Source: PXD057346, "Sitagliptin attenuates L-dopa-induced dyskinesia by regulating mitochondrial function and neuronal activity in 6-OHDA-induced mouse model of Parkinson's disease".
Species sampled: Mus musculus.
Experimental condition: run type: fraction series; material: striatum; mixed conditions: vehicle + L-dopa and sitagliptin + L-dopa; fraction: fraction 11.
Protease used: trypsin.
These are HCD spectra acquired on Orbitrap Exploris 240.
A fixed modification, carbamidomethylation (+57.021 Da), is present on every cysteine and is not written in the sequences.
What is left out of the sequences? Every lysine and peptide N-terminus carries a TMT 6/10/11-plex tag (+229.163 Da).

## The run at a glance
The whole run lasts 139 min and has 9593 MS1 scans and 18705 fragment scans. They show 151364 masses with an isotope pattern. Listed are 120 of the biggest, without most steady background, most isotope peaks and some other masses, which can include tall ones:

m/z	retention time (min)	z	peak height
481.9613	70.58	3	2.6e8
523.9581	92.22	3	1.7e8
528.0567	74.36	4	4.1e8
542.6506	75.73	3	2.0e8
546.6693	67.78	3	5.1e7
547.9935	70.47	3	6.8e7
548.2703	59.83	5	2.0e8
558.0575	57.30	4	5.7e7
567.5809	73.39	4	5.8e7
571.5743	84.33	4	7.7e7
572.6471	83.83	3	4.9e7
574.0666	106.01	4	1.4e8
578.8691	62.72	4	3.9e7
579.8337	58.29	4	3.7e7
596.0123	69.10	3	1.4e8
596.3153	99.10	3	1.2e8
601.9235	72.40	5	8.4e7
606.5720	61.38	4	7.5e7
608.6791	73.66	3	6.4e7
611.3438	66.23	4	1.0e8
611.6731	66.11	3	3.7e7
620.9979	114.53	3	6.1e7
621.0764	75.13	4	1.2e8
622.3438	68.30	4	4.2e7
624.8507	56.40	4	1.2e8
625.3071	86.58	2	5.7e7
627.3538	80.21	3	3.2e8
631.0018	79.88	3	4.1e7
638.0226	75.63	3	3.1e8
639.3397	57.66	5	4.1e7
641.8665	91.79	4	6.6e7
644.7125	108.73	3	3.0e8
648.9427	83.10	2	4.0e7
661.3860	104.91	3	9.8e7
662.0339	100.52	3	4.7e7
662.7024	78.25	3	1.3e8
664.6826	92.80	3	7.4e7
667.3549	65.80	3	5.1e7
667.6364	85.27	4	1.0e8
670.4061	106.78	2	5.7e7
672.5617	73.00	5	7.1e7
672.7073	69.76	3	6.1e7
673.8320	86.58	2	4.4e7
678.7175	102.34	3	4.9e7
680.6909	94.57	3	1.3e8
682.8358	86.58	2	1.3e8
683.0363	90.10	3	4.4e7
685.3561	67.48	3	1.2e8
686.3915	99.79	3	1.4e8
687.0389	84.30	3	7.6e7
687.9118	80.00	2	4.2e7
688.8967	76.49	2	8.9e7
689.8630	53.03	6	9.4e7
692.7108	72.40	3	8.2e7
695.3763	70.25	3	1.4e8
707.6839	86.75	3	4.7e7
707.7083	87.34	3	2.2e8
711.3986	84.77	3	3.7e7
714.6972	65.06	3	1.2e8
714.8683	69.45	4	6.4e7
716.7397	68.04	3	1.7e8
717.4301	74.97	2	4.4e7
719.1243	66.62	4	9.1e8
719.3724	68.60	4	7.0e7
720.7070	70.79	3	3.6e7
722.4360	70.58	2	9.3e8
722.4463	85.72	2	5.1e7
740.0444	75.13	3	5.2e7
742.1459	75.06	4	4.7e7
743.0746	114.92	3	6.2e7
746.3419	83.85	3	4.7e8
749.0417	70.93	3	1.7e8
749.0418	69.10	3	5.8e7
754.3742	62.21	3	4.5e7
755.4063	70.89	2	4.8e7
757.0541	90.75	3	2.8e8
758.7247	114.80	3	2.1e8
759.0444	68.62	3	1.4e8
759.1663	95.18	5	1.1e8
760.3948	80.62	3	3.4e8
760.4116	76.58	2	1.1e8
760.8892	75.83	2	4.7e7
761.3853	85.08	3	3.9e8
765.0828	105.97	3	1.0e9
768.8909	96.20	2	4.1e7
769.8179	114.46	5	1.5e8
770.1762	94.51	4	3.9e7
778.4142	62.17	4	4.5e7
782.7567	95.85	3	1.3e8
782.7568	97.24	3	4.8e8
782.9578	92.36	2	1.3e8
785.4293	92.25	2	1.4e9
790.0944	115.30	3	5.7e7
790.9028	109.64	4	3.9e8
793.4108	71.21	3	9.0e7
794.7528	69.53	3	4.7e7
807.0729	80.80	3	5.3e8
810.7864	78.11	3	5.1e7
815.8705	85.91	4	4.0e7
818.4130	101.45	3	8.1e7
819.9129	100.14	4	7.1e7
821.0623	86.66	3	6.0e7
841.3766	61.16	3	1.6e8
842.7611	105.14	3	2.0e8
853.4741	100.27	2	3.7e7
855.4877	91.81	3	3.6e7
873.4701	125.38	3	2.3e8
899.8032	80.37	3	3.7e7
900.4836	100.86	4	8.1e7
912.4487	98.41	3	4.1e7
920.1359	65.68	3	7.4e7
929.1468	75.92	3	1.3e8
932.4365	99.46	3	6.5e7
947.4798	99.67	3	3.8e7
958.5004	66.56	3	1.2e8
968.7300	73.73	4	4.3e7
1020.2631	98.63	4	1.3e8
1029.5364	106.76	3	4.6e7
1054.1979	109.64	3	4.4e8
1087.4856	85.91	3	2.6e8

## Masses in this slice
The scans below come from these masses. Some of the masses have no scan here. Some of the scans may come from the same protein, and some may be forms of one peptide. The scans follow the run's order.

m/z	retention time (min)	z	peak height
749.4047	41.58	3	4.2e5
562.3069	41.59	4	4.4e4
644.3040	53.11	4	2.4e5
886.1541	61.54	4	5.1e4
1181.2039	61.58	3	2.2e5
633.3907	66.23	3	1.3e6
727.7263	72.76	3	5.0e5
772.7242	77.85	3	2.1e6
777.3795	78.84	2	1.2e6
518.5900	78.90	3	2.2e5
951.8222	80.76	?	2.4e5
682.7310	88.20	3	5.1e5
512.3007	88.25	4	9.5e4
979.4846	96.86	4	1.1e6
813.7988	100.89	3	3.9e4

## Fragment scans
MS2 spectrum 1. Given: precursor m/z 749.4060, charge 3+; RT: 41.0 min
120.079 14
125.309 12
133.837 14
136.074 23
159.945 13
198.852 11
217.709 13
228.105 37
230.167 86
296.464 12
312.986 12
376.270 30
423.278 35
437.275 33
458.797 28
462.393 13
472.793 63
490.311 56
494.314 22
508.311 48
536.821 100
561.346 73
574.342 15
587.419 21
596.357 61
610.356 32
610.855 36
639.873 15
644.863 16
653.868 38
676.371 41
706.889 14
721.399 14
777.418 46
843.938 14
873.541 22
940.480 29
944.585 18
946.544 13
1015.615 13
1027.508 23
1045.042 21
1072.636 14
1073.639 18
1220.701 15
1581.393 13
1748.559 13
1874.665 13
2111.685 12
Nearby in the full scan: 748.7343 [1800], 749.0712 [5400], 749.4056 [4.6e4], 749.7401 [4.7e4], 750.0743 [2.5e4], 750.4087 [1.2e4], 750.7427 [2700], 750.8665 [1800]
Suggested sequence: KTGQAAGFSYTDANK, probability 0.99
Source protein: Cytochrome c, somatic (Cycs, P62897)
Ions assigned: 536.821 is b7(2+), 230.167 is tag ion, 561.346 is y3, 472.793 is b5(2+), 490.311 is y2, 508.311 is b6(2+), 777.418 is y5, 676.371 is y4, 653.868 is b9(2+), 610.855 is b8(2+) 13C, 437.275 is b4(2+), 610.356 is b8(2+), 376.270 is y1, 940.480 is y6, 1027.508 is y7, 136.074 is Y immonium, 873.541 is b4, 587.419 is b1, 1073.639 is b7 13C, 944.585 is b5, 644.863 is b9-H2O(2+), 1072.636 is b7, 120.079 is F immonium, 1015.615 is b6

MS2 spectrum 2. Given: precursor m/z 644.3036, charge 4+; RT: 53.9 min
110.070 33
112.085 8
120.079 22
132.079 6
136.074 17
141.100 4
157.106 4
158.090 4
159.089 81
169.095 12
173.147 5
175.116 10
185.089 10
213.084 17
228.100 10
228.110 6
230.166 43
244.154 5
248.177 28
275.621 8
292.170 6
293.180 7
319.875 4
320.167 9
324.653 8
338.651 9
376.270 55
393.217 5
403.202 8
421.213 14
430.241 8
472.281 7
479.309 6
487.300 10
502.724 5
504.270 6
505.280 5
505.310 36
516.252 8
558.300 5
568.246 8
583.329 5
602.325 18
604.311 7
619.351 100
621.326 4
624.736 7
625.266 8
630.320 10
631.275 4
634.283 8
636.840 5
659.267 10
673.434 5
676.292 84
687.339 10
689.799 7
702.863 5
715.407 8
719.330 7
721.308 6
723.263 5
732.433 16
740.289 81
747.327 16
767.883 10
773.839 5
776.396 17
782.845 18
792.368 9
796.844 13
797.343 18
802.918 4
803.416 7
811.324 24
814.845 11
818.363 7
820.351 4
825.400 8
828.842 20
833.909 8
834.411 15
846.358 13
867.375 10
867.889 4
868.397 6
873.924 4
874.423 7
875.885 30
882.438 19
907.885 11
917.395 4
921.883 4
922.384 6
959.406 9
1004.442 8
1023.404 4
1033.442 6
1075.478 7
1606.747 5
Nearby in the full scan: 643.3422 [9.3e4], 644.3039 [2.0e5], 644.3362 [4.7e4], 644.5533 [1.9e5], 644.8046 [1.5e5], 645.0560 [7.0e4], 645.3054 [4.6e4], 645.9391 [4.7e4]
Suggested sequence: no peptide assigned

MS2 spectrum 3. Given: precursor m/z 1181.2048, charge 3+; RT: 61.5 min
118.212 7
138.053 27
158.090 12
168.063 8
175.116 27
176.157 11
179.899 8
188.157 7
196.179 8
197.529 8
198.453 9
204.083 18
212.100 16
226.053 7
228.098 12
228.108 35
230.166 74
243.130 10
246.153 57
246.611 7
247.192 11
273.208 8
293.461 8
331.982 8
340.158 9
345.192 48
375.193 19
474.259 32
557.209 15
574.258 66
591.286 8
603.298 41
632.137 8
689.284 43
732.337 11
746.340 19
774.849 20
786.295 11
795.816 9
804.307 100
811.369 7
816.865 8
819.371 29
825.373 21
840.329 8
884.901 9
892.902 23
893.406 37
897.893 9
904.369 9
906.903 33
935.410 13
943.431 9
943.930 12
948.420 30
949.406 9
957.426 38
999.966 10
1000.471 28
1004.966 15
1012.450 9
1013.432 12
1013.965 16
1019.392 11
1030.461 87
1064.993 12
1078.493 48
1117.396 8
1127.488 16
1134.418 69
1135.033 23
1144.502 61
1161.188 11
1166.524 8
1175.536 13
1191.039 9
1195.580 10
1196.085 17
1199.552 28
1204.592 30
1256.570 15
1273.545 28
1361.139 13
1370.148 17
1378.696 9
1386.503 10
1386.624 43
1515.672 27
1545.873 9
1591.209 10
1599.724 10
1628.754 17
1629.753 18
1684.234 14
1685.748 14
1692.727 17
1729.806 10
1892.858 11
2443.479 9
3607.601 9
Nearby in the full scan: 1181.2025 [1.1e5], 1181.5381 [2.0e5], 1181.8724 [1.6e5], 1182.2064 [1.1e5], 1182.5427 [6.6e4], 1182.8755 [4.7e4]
Suggested sequence: DNDDDQSDKGTYTIELENPNSEEVEAR, probability 0.99
Source protein: Centrosomal protein of 170 kDa (Cep170, Q6A065)
Ions assigned: 804.307 is b5, 1030.461 is y9, 230.166 is tag ion, 1134.418 is b8, 574.258 is b3, 1144.502 is y10, 246.153 is y2, 345.192 is b1, 1078.493 is b15(2+), 689.284 is b4, 1386.624 is y12, 603.298 is y5, 957.426 is b13(2+), 906.903 is b12(2+), 474.259 is y4, 948.420 is b13-H2O(2+), 1204.592 is y19(2+), 819.371 is y7, 1199.552 is b17(2+), 1273.545 is y11, 175.116 is y1, 1515.672 is y13, 1135.033 is b16(2+), 825.373 is b11(2+), 774.849 is b10(2+), 375.193 is y3, 746.340 is b9(2+), 1629.753 is y14 13C, 1196.085 is y19-NH3(2+), 1628.754 is y14, 1013.965 is b14(2+), 1127.488 is y10-NH3, 212.100 is internal NP, 1256.570 is b18(2+), 1004.966 is b14-H2O(2+), 557.209 is internal PNSEE, 1684.234 is b26(2+), 1361.139 is y22-NH3(2+), 1175.536 is precursor-NH3(3+), 158.090 is y1-NH3, 1013.432 is y9-NH3, 732.337 is y6, 786.295 is b5-H2O, 1019.392 is b7, 1892.858 is y16, 1729.806 is y15, 243.130 is internal IE, 1195.580 is y19-H2O(2+), 1191.039 is b17-NH3(2+), 1012.450 is y9-H2O, 897.893 is b12-H2O(2+), 816.865 is b11-NH3(2+), 1117.396 is b8-NH3

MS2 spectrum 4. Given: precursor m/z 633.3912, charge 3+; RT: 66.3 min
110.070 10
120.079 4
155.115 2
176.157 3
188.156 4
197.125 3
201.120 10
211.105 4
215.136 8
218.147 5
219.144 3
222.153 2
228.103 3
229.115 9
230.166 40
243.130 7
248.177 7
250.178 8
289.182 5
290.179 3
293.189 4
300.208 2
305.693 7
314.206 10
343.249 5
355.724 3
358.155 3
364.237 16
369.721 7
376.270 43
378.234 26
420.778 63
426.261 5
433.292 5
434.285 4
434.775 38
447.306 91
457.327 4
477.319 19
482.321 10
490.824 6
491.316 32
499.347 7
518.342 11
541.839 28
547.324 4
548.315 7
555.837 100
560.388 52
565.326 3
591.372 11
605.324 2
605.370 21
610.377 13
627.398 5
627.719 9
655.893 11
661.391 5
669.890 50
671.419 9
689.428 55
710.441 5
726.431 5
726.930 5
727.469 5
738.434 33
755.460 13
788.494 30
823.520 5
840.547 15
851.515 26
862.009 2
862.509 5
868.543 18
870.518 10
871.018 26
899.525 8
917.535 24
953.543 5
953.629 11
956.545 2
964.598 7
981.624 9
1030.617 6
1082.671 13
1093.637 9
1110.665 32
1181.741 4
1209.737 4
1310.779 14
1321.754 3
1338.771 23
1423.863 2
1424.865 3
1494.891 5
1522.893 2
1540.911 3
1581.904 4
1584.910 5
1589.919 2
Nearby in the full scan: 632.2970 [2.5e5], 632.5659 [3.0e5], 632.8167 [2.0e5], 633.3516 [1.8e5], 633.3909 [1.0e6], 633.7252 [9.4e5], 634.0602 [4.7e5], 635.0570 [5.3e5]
Suggested sequence: LRQQLIEVEIAK, probability 0.99
Source protein: Microtubule cross-linking factor 3 (Mtcl3, Q6NZL0)
Ions assigned: 555.837 is b7(2+), 447.306 is y2, 689.428 is y4, 560.388 is y3, 669.890 is b9(2+), 376.270 is y1, 230.166 is tag ion, 434.775 is b5(2+), 738.434 is b4-NH3, 1110.665 is b7, 491.316 is b6(2+), 788.494 is y5, 851.515 is b5-NH3, 378.234 is b4(2+), 917.535 is y6, 1338.771 is b9, 605.370 is b8(2+), 868.543 is b5, 840.547 is a5, 1310.779 is a9, 1082.671 is a7, 610.377 is b3-NH3, 755.460 is b4, 953.629 is a6, 314.206 is b3(2+), 201.120 is internal EV-CO, 482.321 is b2-NH3, 671.419 is y4-H2O, 1093.637 is b7-NH3, 627.719 is precursor-NH3(3+), 229.115 is internal EV, 981.624 is b6, 899.525 is y6-H2O, 215.136 is internal IE-CO, 250.178 is b2(2+), 964.598 is b6-NH3, 369.721 is b4-NH3(2+), 499.347 is b2, 243.130 is internal IE, 305.693 is b3-NH3(2+), 1030.617 is y7, 726.930 is b10(2+) 13C, 1494.891 is a11, 726.431 is b10(2+), 627.398 is b3, 727.469 is a4, 343.249 is b1, 426.261 is b5-NH3(2+), 1209.737 is b8, 1181.741 is a8, 211.105 is internal EV-H2O, 547.324 is b7-NH3(2+), 1321.754 is b9-NH3, 358.155 is internal EVE, 1522.893 is b11

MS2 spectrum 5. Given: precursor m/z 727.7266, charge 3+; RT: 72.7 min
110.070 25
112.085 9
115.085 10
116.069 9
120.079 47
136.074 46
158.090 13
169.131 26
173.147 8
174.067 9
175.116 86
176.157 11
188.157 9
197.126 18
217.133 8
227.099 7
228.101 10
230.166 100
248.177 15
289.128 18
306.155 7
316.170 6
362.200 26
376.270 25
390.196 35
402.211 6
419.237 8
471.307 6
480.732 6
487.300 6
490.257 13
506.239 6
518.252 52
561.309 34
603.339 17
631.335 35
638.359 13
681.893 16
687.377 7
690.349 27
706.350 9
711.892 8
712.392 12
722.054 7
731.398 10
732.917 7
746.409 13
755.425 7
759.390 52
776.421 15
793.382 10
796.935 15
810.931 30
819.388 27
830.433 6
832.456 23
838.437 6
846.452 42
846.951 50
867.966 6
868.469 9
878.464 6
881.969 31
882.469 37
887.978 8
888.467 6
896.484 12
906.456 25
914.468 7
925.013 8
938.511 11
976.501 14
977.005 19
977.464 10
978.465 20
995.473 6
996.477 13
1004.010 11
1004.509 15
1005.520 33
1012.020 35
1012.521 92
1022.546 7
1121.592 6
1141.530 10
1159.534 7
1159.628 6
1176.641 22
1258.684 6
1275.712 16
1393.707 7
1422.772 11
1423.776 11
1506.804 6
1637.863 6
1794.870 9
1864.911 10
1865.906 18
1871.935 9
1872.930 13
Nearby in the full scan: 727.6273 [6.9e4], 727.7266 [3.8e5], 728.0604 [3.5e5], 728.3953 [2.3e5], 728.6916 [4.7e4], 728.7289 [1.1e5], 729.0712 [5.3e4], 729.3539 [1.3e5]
Suggested sequence: CQLQFVKEEAALMR, probability 0.99
Source protein: Microtubule cross-linking factor 3 (Mtcl3, Q6NZL0)
Ions assigned: 230.166 is tag ion, 175.116 is y1, 759.390 is b4, 518.252 is b2, 846.951 is b10(2+) 13C, 120.079 is F immonium, 846.452 is b10(2+), 882.469 is b11(2+) 13C, 390.196 is b1, 631.335 is b3, 561.309 is y5, 1005.520 is b6, 881.969 is b11(2+), 810.931 is b9(2+), 819.388 is y7, 690.349 is y6, 362.200 is a1, 906.456 is b5, 832.456 is y12(2+), 1176.641 is y8, 289.128 is y2-NH3, 603.339 is a3, 1275.712 is y9, 681.893 is b7(2+), 746.409 is b8(2+), 490.257 is a2, 158.090 is y1-NH3, 638.359 is y9(2+), 896.484 is y13(2+), 712.392 is y10(2+) 13C, 1423.776 is y10 13C, 938.511 is b12(2+), 1422.772 is y10, 731.398 is a4, 112.085 is R-NH3 immonium, 419.237 is y3, 711.892 is y10(2+), 887.978 is y13-NH3(2+), 722.054 is precursor-NH3(3+), 306.155 is y2, 687.377 is internal KEEA, 487.300 is internal KE, 402.211 is y3-NH3, 1258.684 is y9-NH3, 1159.628 is y8-NH3, 878.464 is a5

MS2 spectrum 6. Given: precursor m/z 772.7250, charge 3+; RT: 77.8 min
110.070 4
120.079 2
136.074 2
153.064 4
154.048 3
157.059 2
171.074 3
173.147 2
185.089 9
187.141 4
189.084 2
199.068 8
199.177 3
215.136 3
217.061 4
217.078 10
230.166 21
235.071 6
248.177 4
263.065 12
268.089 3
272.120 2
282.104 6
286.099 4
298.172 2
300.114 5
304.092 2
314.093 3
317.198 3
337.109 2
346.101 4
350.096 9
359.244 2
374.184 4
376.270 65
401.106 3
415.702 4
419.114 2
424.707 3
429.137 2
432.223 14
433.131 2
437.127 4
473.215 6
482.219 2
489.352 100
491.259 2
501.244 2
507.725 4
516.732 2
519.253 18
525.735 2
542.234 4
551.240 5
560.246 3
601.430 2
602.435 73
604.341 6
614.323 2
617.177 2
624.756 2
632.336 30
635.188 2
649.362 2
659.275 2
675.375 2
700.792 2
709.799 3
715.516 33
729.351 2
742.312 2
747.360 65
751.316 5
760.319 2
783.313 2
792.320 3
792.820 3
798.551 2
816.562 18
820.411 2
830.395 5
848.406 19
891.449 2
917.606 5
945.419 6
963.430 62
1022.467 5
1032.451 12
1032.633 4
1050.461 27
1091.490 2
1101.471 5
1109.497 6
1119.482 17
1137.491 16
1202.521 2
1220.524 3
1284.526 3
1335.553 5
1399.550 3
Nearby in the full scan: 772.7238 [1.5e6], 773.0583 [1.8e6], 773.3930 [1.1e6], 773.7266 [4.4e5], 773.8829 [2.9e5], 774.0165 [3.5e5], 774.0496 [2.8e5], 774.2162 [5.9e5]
Suggested sequence: SDSLDTDSSM(+15.99)DTTLILK, probability 0.99
Source protein: Centrosomal protein of 170 kDa (Cep170, Q6A065)
Ions assigned: 489.352 is y2, 602.435 is y3, 747.360 is b5, 376.270 is y1, 963.430 is b7, 715.516 is y4, 632.336 is b4, 1050.461 is b8, 230.166 is tag ion, 848.406 is b6, 816.562 is y5, 519.253 is b3, 1119.482 is b9-H2O, 1137.491 is b9, 432.223 is b2, 263.065 is internal M(+15.99)D, 1032.451 is b8-H2O, 217.078 is internal DT, 350.096 is internal SM(+15.99)D, 199.068 is internal DT-H2O, 235.071 is internal SM(+15.99), 604.341 is a4, 1109.497 is a9, 945.419 is b7-H2O, 917.606 is y6, 830.395 is b6-H2O, 1335.553 is b11-CH4SO, 1022.467 is a8, 187.141 is internal TL-CO, 1032.633 is y7, 437.127 is internal DSSM(+15.99), 217.061 is internal SM(+15.99)-H2O, 1284.526 is b10, 215.136 is internal TL, 1220.524 is b10-CH4SO, 1399.550 is b11, 317.198 is b1, 614.323 is b4-H2O, 189.084 is internal DT-CO, 820.411 is a6, 729.351 is b5-H2O, 359.244 is y1-NH3, 501.244 is b3-H2O, 491.259 is a3, 798.551 is y5-H2O

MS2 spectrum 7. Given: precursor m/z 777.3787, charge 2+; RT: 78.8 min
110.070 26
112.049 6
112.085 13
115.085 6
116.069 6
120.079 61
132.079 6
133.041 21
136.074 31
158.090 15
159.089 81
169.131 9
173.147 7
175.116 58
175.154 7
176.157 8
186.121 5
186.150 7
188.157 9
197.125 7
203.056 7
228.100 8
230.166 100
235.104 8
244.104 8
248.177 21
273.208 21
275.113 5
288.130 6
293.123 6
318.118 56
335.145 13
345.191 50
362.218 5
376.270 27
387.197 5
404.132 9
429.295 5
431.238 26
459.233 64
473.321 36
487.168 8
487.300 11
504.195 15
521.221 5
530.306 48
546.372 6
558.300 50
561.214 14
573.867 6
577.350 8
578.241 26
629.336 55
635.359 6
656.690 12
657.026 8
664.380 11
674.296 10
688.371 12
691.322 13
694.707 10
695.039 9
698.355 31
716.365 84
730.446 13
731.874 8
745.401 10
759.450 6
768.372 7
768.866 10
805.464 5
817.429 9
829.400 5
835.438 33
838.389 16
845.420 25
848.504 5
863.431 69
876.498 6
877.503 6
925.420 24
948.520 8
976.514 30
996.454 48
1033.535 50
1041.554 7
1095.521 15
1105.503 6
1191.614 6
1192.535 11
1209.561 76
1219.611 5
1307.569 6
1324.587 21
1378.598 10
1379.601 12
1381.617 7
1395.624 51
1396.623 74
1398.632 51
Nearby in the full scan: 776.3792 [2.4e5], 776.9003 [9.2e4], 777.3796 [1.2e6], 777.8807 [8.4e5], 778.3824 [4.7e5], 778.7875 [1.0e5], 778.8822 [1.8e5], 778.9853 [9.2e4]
Suggested sequence: DNVASFIGWCR, probability 0.99
Source protein: GAS2-like protein 1 (Gas2l1, Q8JZP9)
Ions assigned: 230.166 is tag ion, 716.365 is b5, 159.089 is W immonium, 1209.561 is y10, 863.431 is b6, 459.233 is b2, 120.079 is F immonium, 175.116 is y1, 318.118 is y2-NH3, 629.336 is b4, 345.191 is b1, 558.300 is b3, 1033.535 is b8, 530.306 is a3, 996.454 is y8, 835.438 is a6, 698.355 is b5-H2O, 976.514 is b7, 431.238 is a2, 578.241 is y4, 845.420 is b6-H2O, 925.420 is y7, 133.041 is C(cam) immonium, 838.389 is y6, 158.090 is y1-NH3, 504.195 is y3-NH3, 1095.521 is y9, 561.214 is y4-NH3, 112.085 is R-NH3 immonium, 691.322 is y5, 335.145 is y2, 688.371 is a5, 1192.535 is y10-NH3, 674.296 is y5-NH3, 768.866 is precursor-NH3(2+), 404.132 is internal GWC, 948.520 is a7, 244.104 is internal GW, 235.104 is internal SF, 768.372 is precursor-H2O(2+), 1191.614 is a9, 521.221 is y3, 1219.611 is b9

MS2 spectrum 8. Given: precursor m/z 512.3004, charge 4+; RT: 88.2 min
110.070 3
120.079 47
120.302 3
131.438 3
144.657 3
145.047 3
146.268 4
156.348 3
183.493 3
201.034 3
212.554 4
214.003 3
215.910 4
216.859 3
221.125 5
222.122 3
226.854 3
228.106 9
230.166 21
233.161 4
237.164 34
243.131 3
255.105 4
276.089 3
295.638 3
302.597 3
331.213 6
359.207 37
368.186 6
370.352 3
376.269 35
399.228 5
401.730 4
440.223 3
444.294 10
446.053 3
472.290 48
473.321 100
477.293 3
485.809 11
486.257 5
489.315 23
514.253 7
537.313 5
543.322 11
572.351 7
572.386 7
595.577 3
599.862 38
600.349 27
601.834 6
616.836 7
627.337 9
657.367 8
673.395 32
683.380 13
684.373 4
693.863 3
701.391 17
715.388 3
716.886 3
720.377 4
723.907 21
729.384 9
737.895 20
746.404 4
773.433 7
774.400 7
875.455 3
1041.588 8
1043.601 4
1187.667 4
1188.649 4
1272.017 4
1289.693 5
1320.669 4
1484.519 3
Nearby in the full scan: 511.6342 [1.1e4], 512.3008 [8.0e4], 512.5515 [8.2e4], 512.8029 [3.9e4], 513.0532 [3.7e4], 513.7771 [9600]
Suggested sequence: ELQTFIDRLEVPK, probability 0.99
Source protein: Microtubule cross-linking factor 3 (Mtcl3, Q6NZL0)
Ions assigned: 473.321 is y2, 472.290 is b2, 120.079 is F immonium, 599.862 is y8(2+), 359.207 is b1, 376.269 is y1, 237.164 is y2(2+), 673.395 is y9(2+), 600.349 is b3, 230.166 is tag ion, 737.895 is b10(2+), 701.391 is b4, 683.380 is b4-H2O, 485.809 is y6(2+), 543.322 is y7(2+), 444.294 is a2, 729.384 is b10-NH3(2+), 514.253 is internal DRLE, 616.836 is b8(2+), 572.351 is a3, 572.386 is y3, 331.213 is a1, 399.228 is internal RLE, 477.293 is y6-NH3(2+), 243.131 is internal LE

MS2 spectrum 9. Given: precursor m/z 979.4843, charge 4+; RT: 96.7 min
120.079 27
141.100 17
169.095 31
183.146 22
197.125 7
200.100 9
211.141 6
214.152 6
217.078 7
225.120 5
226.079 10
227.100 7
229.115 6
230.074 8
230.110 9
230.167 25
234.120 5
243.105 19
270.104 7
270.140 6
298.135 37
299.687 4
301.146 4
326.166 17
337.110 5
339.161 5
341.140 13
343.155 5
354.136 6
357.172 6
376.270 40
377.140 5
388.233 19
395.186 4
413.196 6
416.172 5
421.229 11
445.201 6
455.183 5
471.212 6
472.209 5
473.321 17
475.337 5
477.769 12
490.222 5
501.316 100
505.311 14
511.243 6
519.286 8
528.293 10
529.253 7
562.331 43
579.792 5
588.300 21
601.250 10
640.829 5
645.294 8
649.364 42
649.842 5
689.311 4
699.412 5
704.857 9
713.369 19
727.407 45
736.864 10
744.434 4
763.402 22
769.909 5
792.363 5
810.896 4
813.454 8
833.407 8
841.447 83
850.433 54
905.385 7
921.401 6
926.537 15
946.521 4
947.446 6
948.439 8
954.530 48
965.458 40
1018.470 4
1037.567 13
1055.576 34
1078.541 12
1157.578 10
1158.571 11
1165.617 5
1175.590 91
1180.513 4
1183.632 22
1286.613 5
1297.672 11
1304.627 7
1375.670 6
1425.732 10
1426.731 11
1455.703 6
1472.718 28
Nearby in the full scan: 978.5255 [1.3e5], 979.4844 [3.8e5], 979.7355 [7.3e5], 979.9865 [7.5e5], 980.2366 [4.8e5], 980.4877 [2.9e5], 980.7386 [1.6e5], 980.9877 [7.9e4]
Suggested sequence: GTLPENLTQNQIDTAQLDNFPAEPLDSNSGEK, probability 0.99
Source protein: DDB1- and CUL4-associated factor 6 (Dcaf6, Q9DC22)
Ions assigned: 501.316 is b3, 1175.590 is y9, 841.447 is b6, 850.433 is y6, 954.530 is b7, 727.407 is b5, 562.331 is y3, 649.364 is y4, 376.270 is y1, 965.458 is y7, 298.135 is internal PAE, 1055.576 is b8, 169.095 is internal PA, 1472.718 is y12, 120.079 is F immonium, 230.167 is tag ion, 763.402 is y5, 1183.632 is b9, 183.146 is internal LP-CO, 588.300 is y9(2+), 243.105 is internal QN, 388.233 is b2, 141.100 is internal PA-CO, 326.166 is internal PLD, 473.321 is a3, 926.537 is a7, 505.311 is y2, 341.140 is internal PEN, 1037.567 is b8-H2O, 1078.541 is y8, 1297.672 is b10, 1158.571 is y9-NH3, 1426.731 is b11 13C, 1425.732 is b11, 1157.578 is y9-H2O, 736.864 is y12(2+), 200.100 is internal AQ, 230.110 is internal TQ, 833.407 is y6-NH3, 230.074 is internal DN, 813.454 is a6, 948.439 is y7-NH3, 1304.627 is y10, 217.078 is internal DT, 227.100 is internal PE, 413.196 is internal PLDS, 211.141 is internal LP, 1375.670 is y11, 357.172 is internal ENL, 229.115 is internal ID, 471.212 is internal NQID, 445.201 is internal FPAE, 947.446 is y7-H2O, 1455.703 is y12-NH3, 699.412 is a5, 472.209 is internal TQNQ, 377.140 is internal DNF, 1165.617 is b9-H2O, 1286.613 is y10-H2O, 579.792 is y9-NH3(2+), 339.161 is internal ENL-H2O, 416.172 is internal DTAQ, 343.155 is internal LDN, 490.222 is internal LDNF, 301.146 is internal TAQ, 395.186 is internal PAEP

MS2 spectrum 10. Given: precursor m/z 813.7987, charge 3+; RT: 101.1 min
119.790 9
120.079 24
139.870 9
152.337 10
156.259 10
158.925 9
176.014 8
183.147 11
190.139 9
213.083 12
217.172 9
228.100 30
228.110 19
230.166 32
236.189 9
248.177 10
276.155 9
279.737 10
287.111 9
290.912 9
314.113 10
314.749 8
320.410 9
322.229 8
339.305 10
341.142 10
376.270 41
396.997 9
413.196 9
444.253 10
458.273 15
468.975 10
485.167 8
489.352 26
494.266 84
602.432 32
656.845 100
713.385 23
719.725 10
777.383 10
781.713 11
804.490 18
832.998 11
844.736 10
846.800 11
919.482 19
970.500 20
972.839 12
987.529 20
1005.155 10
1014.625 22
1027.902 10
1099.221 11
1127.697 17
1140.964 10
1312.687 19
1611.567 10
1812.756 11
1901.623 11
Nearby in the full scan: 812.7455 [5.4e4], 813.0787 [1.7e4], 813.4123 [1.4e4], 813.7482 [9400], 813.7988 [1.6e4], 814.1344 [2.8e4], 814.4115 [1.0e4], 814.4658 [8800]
Suggested sequence: GTSQRLDLPDLPLSDLLK, probability 0.90
Source protein: Cytospin-B (Specc1, Q5SXY1)
Ions assigned: 656.845 is b10(2+), 494.266 is b7(2+), 376.270 is y1, 230.166 is tag ion, 602.432 is y3, 489.352 is y2, 713.385 is b11(2+), 1014.625 is y7, 970.500 is b7-NH3, 987.529 is b7, 1312.687 is b10, 919.482 is b15(2+), 804.490 is y5, 1127.697 is y8, 213.083 is internal PD, 413.196 is internal PLSD

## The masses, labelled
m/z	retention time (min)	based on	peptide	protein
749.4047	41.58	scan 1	KTGQAAGFSYTDANK	Cycs
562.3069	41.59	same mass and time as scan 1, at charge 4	KTGQAAGFSYTDANK	Cycs
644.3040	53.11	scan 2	not assigned	-
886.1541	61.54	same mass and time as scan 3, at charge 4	DNDDDQSDKGTYTIELENPNSEEVEAR	Cep170
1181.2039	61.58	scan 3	DNDDDQSDKGTYTIELENPNSEEVEAR	Cep170
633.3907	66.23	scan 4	LRQQLIEVEIAK	Mtcl3
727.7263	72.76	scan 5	CQLQFVKEEAALMR	Mtcl3
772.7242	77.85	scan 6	SDSLDTDSSM(+15.99)DTTLILK	Cep170
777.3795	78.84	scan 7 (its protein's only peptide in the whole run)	DNVASFIGWCR	Gas2l1 (rests on one peptide)
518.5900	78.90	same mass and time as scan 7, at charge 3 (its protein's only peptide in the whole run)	DNVASFIGWCR	Gas2l1 (rests on one peptide)
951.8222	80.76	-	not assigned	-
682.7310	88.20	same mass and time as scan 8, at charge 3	ELQTFIDRLEVPK	Mtcl3
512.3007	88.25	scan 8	ELQTFIDRLEVPK	Mtcl3
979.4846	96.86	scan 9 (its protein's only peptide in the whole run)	GTLPENLTQNQIDTAQLDNFPAEPLDSNSGEK	Dcaf6 (rests on one peptide)
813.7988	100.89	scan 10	GTSQRLDLPDLPLSDLLK	Specc1

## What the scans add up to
- Scans 3 and 6: 2 peptides of Centrosomal protein of 170 kDa (Cep170, Q6A065). These scans cover residues 488-514 and 870-886 of its 1588 residues.
- Scans 4, 5 and 8: 3 peptides of Microtubule cross-linking factor 3 (Mtcl3, Q6NZL0). These scans cover residues 470-481, 525-538 and 882-894 of its 945 residues.